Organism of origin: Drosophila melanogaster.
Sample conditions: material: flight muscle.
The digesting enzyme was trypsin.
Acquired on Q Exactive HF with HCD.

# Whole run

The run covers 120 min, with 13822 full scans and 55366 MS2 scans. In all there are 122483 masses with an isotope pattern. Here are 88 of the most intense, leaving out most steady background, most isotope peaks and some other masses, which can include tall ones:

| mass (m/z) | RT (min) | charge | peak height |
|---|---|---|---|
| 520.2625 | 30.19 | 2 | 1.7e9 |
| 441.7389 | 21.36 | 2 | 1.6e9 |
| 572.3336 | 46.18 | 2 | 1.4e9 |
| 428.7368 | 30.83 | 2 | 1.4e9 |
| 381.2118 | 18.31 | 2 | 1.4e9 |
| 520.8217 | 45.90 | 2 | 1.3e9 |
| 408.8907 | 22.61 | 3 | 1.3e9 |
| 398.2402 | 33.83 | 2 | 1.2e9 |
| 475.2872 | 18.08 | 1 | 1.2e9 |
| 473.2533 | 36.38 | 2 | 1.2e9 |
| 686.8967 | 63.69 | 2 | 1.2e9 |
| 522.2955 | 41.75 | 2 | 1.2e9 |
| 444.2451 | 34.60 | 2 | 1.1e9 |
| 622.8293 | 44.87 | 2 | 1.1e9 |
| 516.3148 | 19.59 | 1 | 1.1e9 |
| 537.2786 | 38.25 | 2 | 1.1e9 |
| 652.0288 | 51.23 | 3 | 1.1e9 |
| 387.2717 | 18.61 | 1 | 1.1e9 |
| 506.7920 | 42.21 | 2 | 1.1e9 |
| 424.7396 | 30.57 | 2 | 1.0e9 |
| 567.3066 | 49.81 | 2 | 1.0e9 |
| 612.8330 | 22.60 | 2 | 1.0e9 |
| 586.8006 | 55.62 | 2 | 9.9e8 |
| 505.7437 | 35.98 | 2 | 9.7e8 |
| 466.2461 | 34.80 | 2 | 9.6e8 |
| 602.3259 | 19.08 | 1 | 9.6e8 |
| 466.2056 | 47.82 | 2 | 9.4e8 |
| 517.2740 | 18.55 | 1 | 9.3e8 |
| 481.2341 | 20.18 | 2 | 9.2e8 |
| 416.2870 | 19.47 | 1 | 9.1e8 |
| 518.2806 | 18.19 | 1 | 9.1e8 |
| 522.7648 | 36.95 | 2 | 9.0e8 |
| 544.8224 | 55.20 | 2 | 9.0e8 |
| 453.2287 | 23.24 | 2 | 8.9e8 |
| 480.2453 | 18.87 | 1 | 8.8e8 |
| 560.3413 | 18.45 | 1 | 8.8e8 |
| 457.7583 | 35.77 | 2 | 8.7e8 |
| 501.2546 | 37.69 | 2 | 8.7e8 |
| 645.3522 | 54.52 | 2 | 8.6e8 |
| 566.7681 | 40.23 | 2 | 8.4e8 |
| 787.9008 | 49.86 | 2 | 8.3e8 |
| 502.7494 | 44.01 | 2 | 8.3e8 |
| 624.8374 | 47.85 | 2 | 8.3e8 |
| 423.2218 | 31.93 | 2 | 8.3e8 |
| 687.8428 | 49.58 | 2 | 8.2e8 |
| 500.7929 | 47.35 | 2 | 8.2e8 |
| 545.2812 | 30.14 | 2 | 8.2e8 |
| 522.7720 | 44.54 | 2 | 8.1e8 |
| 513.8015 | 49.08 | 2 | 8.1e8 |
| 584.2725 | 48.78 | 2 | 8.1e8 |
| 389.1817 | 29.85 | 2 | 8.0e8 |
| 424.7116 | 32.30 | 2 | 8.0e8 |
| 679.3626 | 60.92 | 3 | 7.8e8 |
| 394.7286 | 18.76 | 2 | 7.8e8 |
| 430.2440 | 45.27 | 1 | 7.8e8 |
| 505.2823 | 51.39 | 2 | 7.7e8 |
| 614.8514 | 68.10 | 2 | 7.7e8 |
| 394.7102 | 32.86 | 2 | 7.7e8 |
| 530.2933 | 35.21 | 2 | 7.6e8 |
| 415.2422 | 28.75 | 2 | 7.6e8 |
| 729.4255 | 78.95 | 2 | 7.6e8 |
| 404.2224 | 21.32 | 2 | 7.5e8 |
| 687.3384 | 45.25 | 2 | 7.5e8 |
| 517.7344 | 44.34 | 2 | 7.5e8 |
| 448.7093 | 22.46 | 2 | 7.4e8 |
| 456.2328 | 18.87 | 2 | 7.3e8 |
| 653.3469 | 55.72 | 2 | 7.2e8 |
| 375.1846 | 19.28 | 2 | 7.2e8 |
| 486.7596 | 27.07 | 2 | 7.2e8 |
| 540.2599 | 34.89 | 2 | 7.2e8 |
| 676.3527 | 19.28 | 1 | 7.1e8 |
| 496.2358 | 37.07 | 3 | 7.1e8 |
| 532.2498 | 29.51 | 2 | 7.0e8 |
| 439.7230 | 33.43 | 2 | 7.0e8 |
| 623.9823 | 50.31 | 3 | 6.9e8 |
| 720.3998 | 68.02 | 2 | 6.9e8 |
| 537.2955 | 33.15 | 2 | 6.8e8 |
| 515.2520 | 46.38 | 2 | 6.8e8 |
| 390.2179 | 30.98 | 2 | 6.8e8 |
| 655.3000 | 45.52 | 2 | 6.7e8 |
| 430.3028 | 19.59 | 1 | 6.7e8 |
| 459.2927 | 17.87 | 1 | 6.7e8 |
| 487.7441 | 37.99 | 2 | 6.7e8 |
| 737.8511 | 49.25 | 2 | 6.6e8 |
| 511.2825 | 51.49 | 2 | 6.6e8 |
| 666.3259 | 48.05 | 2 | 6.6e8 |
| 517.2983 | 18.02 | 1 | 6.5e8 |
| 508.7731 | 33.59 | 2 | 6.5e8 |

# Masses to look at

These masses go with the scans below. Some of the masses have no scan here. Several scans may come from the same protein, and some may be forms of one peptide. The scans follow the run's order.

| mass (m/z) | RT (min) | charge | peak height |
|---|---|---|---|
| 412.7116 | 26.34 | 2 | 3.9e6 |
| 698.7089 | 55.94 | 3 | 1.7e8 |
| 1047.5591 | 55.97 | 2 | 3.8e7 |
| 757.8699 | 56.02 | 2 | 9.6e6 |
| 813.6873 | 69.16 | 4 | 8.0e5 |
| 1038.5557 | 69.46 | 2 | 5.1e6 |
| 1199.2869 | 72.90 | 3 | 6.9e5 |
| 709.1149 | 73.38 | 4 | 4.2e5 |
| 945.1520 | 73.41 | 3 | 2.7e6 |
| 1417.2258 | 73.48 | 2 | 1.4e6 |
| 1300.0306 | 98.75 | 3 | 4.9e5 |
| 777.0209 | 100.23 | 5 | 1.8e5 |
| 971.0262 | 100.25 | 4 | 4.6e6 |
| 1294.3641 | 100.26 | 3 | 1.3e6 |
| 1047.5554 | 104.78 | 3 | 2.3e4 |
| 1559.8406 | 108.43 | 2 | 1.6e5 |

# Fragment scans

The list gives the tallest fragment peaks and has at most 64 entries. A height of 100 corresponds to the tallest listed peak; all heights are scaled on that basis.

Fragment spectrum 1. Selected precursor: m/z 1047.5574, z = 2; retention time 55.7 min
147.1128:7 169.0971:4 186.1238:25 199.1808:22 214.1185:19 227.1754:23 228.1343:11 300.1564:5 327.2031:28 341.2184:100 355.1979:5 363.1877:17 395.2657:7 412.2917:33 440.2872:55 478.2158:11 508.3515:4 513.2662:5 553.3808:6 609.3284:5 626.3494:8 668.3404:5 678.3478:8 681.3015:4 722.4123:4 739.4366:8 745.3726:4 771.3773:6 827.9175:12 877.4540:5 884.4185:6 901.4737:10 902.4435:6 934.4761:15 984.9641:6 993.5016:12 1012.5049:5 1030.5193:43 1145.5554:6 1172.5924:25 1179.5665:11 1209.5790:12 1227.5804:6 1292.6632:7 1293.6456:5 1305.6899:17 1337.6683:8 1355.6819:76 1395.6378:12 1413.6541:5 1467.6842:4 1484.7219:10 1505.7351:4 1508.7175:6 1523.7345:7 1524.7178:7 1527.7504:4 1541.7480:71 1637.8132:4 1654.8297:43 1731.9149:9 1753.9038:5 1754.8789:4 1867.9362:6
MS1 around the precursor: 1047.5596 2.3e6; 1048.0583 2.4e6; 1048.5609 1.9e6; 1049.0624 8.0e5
Identified fragments: y1+ 147.1128; y3+ 363.1877; y4+ 478.2158; y7+ 745.3726; y8+ 901.4737; y9+ 1030.5193; y10+ 1145.5554; y12+ 1355.6819; y12++ 678.3478; y13+ 1484.7219; y14+ 1541.7480; y14++ 771.3773; y15+ 1654.8297; y15++ 827.9175; y16+ 1753.9038; y16++ 877.4540; y17+ 1867.9362; y17++ 934.4761; b2+ 227.1754; b3+ 341.2184; b4+ 440.2872; b7+ 739.4366; b16+ 1731.9149; y9-H2O+ 1012.5049; y12-H2O+ 1337.6683; y14-H2O+ 1523.7345; y14-NH3+ 1524.7178; y15-NH3+ 1637.8132; b7-NH3+ 722.4123; a2+ 199.1808; a4+ 412.2917; internal-NV-CO 186.1238; internal-NV 214.1185; internal-IN 228.1343; internal-IGE 300.1564; internal-INV 327.2031; internal-PIDERG 668.3404
First choice: IINVIGEPIDERGPIDTDK - 99%

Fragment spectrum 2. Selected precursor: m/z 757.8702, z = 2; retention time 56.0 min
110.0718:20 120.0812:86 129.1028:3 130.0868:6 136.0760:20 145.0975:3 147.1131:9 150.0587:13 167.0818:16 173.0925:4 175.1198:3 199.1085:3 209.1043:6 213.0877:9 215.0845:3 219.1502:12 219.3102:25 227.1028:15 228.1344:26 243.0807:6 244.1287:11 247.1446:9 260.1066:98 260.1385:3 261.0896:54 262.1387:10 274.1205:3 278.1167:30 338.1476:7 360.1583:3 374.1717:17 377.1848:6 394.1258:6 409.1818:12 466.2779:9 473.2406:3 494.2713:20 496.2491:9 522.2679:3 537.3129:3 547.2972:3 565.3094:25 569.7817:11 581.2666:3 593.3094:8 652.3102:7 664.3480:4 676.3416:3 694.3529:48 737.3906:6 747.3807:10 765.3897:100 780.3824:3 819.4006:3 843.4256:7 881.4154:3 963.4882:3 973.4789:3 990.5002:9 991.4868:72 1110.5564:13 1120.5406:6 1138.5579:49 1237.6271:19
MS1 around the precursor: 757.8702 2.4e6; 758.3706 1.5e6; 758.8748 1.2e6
Identified fragments: y1+ 150.0587; y2+ 278.1167; y3+ 377.1848; b2+ 173.0925; b3+ 244.1287; b5+ 494.2713; b6+ 565.3094; b7+ 694.3529; b8+ 765.3897; b10+ 991.4868; b10++ 496.2491; b11+ 1138.5579; b11++ 569.7817; b12+ 1237.6271; y2-H2O+ 260.1066; y2-NH3+ 261.0896; y3-NH3+ 360.1583; b6-H2O+ 547.2972; b7-H2O+ 676.3416; b8-H2O+ 747.3807; b10-H2O+ 973.4789; b11-H2O+ 1120.5406; a2+ 145.0975; a5+ 466.2779; a6+ 537.3129; a8+ 737.3906; a10+ 963.4882; a11+ 1110.5564; internal-PE-CO 199.1085; internal-HA 209.1043; internal-FV-CO 219.1502; internal-PE 227.1028; internal-VQ 228.1344; internal-FV 247.1446; internal-HAE 338.1476; internal-PEF 374.1717; internal-HAEA 409.1818; internal-PEFV 473.2406; imm H 110.0718; imm F 120.0812
First choice: TAAIHAEAPEFVQM - 99%

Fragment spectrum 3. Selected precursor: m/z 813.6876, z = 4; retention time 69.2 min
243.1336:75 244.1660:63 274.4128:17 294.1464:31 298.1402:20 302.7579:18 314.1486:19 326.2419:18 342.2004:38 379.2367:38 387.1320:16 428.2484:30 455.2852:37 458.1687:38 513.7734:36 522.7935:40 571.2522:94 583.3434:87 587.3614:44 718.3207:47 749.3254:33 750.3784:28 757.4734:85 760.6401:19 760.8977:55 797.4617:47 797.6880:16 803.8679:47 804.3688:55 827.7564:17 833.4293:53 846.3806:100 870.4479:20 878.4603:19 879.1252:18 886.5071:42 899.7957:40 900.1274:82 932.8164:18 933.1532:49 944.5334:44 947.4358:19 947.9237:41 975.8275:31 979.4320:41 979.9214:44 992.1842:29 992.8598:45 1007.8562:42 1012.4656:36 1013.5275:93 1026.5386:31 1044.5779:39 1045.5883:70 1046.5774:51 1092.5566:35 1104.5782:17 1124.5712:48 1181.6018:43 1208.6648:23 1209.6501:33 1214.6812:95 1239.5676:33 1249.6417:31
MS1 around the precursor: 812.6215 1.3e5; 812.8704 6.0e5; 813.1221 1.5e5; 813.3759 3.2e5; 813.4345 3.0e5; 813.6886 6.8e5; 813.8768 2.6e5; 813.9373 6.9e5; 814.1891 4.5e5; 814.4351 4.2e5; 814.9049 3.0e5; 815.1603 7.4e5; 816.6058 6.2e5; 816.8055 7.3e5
Identified fragments: y5+ 587.3614; y7+ 757.4734; y7++ 379.2367; y8+ 886.5071; y10+ 1044.5779; y10++ 522.7935; y21++ 1124.5712; y23++ 1249.6417; y23+++ 833.4293; y25+++ 899.7957; y26+++ 932.8164; y27+++ 975.8275; y28+++ 1013.5275; b3+ 326.2419; b4+ 455.2852; b28+++ 992.8598; internal-VLE 342.2004; y25+++ 13C 900.1274; y26+++ 13C 933.1532; y10+ 13C 1045.5883
First choice: LVLEVAQHLGENTVRTIAM(ox)DGTEGLVRGQK picked at isotope +1 - 85%

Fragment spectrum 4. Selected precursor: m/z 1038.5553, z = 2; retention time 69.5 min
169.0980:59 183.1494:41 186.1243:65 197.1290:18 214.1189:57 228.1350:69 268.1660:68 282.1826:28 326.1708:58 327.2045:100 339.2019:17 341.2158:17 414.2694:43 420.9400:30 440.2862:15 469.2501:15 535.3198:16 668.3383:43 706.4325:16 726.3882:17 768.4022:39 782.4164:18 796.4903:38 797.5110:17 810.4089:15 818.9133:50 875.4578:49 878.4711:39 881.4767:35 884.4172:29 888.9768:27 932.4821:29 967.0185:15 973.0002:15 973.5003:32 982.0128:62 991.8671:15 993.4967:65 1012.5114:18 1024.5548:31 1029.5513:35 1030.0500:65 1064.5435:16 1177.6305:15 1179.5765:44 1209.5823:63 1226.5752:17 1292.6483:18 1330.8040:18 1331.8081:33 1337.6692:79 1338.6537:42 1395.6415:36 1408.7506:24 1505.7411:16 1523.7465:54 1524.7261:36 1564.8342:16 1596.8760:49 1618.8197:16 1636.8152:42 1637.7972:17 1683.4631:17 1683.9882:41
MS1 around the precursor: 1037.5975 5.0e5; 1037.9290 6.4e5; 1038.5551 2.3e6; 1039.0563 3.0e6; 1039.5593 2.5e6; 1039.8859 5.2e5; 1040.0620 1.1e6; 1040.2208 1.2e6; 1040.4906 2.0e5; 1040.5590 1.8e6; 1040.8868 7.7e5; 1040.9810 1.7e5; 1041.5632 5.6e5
Identified fragments: -
First choice: no confident match

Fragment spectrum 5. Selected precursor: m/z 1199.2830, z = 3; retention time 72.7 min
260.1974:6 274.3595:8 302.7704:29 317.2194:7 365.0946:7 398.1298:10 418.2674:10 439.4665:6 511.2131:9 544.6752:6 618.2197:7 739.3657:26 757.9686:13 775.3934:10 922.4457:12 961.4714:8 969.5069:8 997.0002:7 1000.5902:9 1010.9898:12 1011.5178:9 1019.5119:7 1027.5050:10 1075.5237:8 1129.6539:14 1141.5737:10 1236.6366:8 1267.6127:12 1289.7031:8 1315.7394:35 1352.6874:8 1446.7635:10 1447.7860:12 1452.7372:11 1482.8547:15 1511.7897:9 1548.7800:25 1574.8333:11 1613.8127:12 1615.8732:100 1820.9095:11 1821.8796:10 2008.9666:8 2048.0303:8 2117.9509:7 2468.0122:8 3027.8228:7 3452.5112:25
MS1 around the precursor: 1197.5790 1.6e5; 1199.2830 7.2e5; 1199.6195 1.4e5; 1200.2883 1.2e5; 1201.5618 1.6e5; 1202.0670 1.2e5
Identified fragments: y2+ 260.1974; y3+ 317.2194; y4+ 418.2674; y9+ 1000.5902; y10+ 1129.6539; y12+ 1315.7394; y13+ 1446.7635; y14+ 1574.8333; b11+ 1141.5737; b15++ 775.3934; b20++ 1075.5237
First choice: GPIDTDK(cm)TAAIHAEAPEFVQMSVEQEILVTGIK - 35%

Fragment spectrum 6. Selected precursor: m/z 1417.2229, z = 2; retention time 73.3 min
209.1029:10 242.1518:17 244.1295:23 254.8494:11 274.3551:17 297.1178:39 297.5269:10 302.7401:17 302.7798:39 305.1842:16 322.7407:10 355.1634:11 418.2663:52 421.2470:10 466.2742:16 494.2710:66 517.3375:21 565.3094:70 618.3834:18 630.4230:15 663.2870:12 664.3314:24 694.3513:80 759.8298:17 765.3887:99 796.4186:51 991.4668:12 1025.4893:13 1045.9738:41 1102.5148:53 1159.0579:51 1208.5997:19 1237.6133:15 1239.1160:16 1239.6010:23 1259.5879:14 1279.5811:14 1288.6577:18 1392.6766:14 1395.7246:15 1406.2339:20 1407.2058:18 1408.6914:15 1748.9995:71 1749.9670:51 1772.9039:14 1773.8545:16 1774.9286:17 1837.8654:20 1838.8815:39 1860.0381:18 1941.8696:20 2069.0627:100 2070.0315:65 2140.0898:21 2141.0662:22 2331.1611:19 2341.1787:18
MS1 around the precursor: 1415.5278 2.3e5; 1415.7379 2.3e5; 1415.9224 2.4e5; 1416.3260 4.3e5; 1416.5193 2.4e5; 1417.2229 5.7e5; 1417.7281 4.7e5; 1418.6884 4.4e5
Identified fragments: y4+ 418.2663; y5+ 517.3375; y6+ 630.4230; y18+ 2069.0627; y19+ 2140.0898; y22++ 1239.1160; b3+ 244.1295; b5+ 494.2710; b6+ 565.3094; b7+ 694.3513; b8+ 765.3887; b12+ 1237.6133; b19++ 1045.9738; b20++ 1102.5148; b21++ 1159.0579; b22++ 1208.5997; a5+ 466.2742; p-NH3++ 1408.6914; internal-HA 209.1029
First choice: TAAIHAEAPEFVQMSVEQEILVTGIK plus a sodium ion in place of a proton (+21.982 Da), site not determined - 40%

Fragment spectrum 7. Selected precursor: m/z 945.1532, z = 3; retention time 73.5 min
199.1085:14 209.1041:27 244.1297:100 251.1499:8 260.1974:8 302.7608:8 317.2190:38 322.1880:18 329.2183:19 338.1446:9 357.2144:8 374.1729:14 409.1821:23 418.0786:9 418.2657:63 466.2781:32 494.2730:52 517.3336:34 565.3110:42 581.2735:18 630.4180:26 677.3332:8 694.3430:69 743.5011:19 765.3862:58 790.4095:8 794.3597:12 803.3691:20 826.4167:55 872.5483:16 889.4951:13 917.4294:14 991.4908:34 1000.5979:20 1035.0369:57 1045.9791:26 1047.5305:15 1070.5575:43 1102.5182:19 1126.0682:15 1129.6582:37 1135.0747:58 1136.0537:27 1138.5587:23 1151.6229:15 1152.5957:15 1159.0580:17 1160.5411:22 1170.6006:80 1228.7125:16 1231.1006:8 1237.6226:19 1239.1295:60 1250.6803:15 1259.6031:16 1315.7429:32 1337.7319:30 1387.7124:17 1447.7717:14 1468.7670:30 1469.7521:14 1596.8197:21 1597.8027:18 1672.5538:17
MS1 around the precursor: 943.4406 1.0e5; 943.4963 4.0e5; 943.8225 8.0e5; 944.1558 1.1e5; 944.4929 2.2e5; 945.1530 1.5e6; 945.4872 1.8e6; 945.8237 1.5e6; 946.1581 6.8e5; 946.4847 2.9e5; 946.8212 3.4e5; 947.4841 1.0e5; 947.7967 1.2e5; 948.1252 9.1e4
Compared with scan 2, this peptide measures about 1318.71 Da heavier. Recurring here: scan 2's b3+, b5+, b6+, b7+, b8+, b10+, b11+ and b12+. Moved by the same mass: scan 2's y1+ to 1468.7670 (y13+ here), y2+ to 1596.8197 (y14+ here).
Identified fragments: y2+ 260.1974; y3+ 317.2190; y4+ 418.2657; y5+ 517.3336; y6+ 630.4180; y7+ 743.5011; y8+ 872.5483; y9+ 1000.5979; y10+ 1151.6229; y11+ 1250.6803; y12+ 1337.7319; y13+ 1468.7670; y14+ 1596.8197; y18++ 1035.0369; y19++ 1070.5575; y20++ 1135.0747; y21++ 1170.6006; y22++ 1239.1295; b3+ 244.1297; b4+ 357.2144; b5+ 494.2730; b6+ 565.3110; b7+ 694.3430; b8+ 765.3862; b10+ 991.4908; b11+ 1138.5587; b12+ 1237.6226; b17++ 917.4294; b19++ 1045.9791; b20++ 1102.5182; b21++ 1159.0580; y14-NH3++ 790.4095; y20-H2O++ 1126.0682; a4+ 329.2183; a5+ 466.2781; internal-HA 209.1041; internal-IH 251.1499; internal-AIH 322.1880; internal-HAE 338.1446; internal-PEF 374.1729; internal-HAEA 409.1821
First choice: TAAIHAEAPEFVQMSVEQEILVTGIK with a sodium ion in place of a proton (+21.982 Da); the site is not settled - 90%

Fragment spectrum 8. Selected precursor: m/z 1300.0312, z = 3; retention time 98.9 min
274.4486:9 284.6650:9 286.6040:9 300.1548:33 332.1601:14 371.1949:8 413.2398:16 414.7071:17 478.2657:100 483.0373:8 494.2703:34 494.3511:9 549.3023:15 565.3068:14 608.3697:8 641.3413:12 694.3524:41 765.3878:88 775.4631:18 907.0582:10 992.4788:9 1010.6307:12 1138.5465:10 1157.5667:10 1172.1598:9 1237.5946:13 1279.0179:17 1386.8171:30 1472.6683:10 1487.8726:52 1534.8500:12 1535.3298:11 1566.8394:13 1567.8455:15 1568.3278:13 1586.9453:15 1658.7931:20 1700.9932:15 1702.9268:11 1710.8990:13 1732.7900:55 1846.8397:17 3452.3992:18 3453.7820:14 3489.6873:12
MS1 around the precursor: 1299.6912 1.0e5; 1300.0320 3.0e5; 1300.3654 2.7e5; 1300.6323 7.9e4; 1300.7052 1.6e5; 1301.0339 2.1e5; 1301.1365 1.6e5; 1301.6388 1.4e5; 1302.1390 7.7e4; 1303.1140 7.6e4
Identified fragments: y4+ 478.2657; y5+ 549.3023; y7+ 775.4631; y13+ 1386.8171; y14+ 1487.8726; y15+ 1586.9453; y17++ 907.0582; y28++ 1566.8394; b5+ 494.2703; b6+ 565.3068; b7+ 694.3524; b8+ 765.3878; b11+ 1138.5465; y28-CH4SO++ 1534.8500; internal-APY 332.1601; internal-DLLA 413.2398
First choice: TAAIHAEAPEFVQM(ox)SVEQEILVTGIKVVDLLAPYAK picked at isotope +1 - 90%

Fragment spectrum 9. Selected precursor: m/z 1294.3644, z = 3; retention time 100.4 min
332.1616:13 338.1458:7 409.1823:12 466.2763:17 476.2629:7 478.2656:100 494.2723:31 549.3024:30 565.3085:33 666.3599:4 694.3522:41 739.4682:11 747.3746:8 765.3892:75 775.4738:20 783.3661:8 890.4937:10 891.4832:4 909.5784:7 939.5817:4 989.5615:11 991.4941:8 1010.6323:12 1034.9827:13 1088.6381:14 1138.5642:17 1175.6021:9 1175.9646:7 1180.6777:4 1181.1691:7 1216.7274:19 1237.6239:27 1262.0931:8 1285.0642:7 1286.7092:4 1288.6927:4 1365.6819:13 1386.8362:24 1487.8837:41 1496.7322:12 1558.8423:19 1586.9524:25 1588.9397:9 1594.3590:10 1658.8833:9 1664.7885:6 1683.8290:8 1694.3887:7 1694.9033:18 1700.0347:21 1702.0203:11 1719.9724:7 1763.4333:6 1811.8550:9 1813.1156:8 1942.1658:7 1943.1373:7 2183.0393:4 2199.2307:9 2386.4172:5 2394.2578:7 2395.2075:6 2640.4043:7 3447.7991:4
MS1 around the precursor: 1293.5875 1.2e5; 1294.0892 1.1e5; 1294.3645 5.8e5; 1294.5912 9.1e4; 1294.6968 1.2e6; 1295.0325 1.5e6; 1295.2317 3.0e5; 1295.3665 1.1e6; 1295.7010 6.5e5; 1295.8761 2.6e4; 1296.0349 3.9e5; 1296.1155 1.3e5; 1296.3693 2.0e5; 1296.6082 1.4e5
Compared with scan 2, this peptide measures about 2366.35 Da heavier. The peaks in common include scan 2's b5+, b6+, b7+, b8+, b10+, b11+ and b12+.
Identified fragments: y4+ 478.2656; y5+ 549.3024; y7+ 775.4738; y8+ 890.4937; y9+ 989.5615; y10+ 1088.6381; y11+ 1216.7274; y13+ 1386.8362; y14+ 1487.8837; y15+ 1586.9524; y16+ 1700.0347; y17+ 1813.1156; y18+ 1942.1658; y20+ 2199.2307; y28++ 1558.8423; y29++ 1594.3590; y30++ 1658.8833; y31++ 1694.3887; b5+ 494.2723; b6+ 565.3085; b7+ 694.3522; b8+ 765.3892; b10+ 991.4941; b11+ 1138.5642; b12+ 1237.6239; b13+ 1365.6819; b14+ 1496.7322; b17+ 1811.8550; b19++ 1034.9827; b5-H2O+ 476.2629; b8-H2O+ 747.3746; b15-H2O++ 783.3661; b16-H2O+ 1664.7885; a5+ 466.2763; a7+ 666.3599; p-NH3+++ 1288.6927; internal-APY 332.1616; internal-HAE 338.1458; internal-HAEA 409.1823; y31++ 13C 1694.9033
First choice: TAAIHAEAPEFVQMSVEQEILVTGIKVVDLLAPYAK - 99%

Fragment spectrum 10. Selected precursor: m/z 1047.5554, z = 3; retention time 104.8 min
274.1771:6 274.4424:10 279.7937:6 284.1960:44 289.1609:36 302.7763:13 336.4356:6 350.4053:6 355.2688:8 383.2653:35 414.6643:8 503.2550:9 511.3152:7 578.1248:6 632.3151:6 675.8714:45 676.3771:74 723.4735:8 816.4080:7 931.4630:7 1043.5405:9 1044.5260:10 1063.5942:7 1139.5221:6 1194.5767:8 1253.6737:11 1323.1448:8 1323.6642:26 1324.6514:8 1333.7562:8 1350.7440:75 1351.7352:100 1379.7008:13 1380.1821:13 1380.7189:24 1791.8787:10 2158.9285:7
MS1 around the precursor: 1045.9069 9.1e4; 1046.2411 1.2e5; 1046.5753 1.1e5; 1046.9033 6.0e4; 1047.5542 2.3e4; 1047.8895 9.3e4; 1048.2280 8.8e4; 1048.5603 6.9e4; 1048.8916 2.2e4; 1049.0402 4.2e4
Identified fragments: y2+ 289.1609; y4+ 503.2550; y7+ 816.4080; y9+ 1043.5405; y11+ 1253.6737; y12+ 1350.7440; y12++ 675.8714; y24++ 1323.1448; y25++ 1379.7008; b3+ 284.1960; b4+ 383.2653; b8+ 723.4735; b13+ 1333.7562; a4+ 355.2688
First choice: IVAVIGAVVDVQFDDNLPPILNALEVDNR, carrying a sodium ion in place of a proton (+21.982 Da) at an undetermined site - 40%

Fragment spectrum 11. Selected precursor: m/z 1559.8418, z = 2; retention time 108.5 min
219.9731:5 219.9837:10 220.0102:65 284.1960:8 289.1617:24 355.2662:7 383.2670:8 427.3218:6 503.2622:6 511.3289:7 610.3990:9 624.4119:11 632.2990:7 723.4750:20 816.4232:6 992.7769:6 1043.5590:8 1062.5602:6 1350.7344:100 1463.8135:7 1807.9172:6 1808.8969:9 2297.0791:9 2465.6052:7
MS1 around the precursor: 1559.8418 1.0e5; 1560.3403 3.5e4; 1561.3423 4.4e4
Identified fragments: y2+ 289.1617; y4+ 503.2622; y5+ 632.2990; y7+ 816.4232; y9+ 1043.5590; y12+ 1350.7344; y13+ 1463.8135; y16+ 1807.9172; b3+ 284.1960; b4+ 383.2670; b7+ 624.4119; b8+ 723.4750
First choice: IVAVIGAVVDVQFDDNLPPILNALEVDNR - 90%

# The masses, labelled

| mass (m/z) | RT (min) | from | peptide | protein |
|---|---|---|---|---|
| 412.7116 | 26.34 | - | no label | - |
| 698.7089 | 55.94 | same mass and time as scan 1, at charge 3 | IINVIGEPIDERGPIDTDK | ATPsynbeta |
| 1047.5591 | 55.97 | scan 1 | IINVIGEPIDERGPIDTDK | ATPsynbeta |
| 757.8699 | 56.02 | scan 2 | TAAIHAEAPEFVQM | ATPsynbeta |
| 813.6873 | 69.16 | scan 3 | LVLEVAQHLGENTVRTIAM(ox)DGTEGLVRGQK picked at isotope +1 | ATPsynbeta |
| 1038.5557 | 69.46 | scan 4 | no label | - |
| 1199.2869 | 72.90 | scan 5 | GPIDTDK(cm)TAAIHAEAPEFVQMSVEQEILVTGIK (only a guess) | ATPsynbeta, if the peptide is right |
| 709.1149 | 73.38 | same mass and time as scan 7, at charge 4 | TAAIHAEAPEFVQMSVEQEILVTGIK with a sodium ion in place of a proton (+21.982 Da) (unlocalised) | ATPsynbeta |
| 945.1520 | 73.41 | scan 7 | TAAIHAEAPEFVQMSVEQEILVTGIK with a sodium ion in place of a proton (+21.982 Da); the site is not settled | ATPsynbeta |
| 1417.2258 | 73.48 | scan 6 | TAAIHAEAPEFVQMSVEQEILVTGIK plus a sodium ion in place of a proton (+21.982 Da), site not determined (only a guess) | ATPsynbeta, if the peptide is right |
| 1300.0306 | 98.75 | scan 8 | TAAIHAEAPEFVQM(ox)SVEQEILVTGIKVVDLLAPYAK picked at isotope +1 | ATPsynbeta |
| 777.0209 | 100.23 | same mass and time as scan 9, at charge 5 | TAAIHAEAPEFVQMSVEQEILVTGIKVVDLLAPYAK | ATPsynbeta |
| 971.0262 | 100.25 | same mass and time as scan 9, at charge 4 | TAAIHAEAPEFVQMSVEQEILVTGIKVVDLLAPYAK | ATPsynbeta |
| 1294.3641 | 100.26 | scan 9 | TAAIHAEAPEFVQMSVEQEILVTGIKVVDLLAPYAK | ATPsynbeta |
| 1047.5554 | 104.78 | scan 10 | IVAVIGAVVDVQFDDNLPPILNALEVDNR plus a sodium ion in place of a proton (+21.982 Da), site not determined (only a guess) | ATPsynbeta, if the peptide is right |
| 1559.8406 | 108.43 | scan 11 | IVAVIGAVVDVQFDDNLPPILNALEVDNR | ATPsynbeta |

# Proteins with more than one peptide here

- Scans 1, 2, 3, 7, 8, 9 and 11: 6 peptides of ATP synthase subunit beta, mitochondrial (ATPsynbeta, Q05825). These scans cover residues 40-68, 72-101 and 121-175 of its 505 residues. Scans 5, 6 and 10 may belong here too.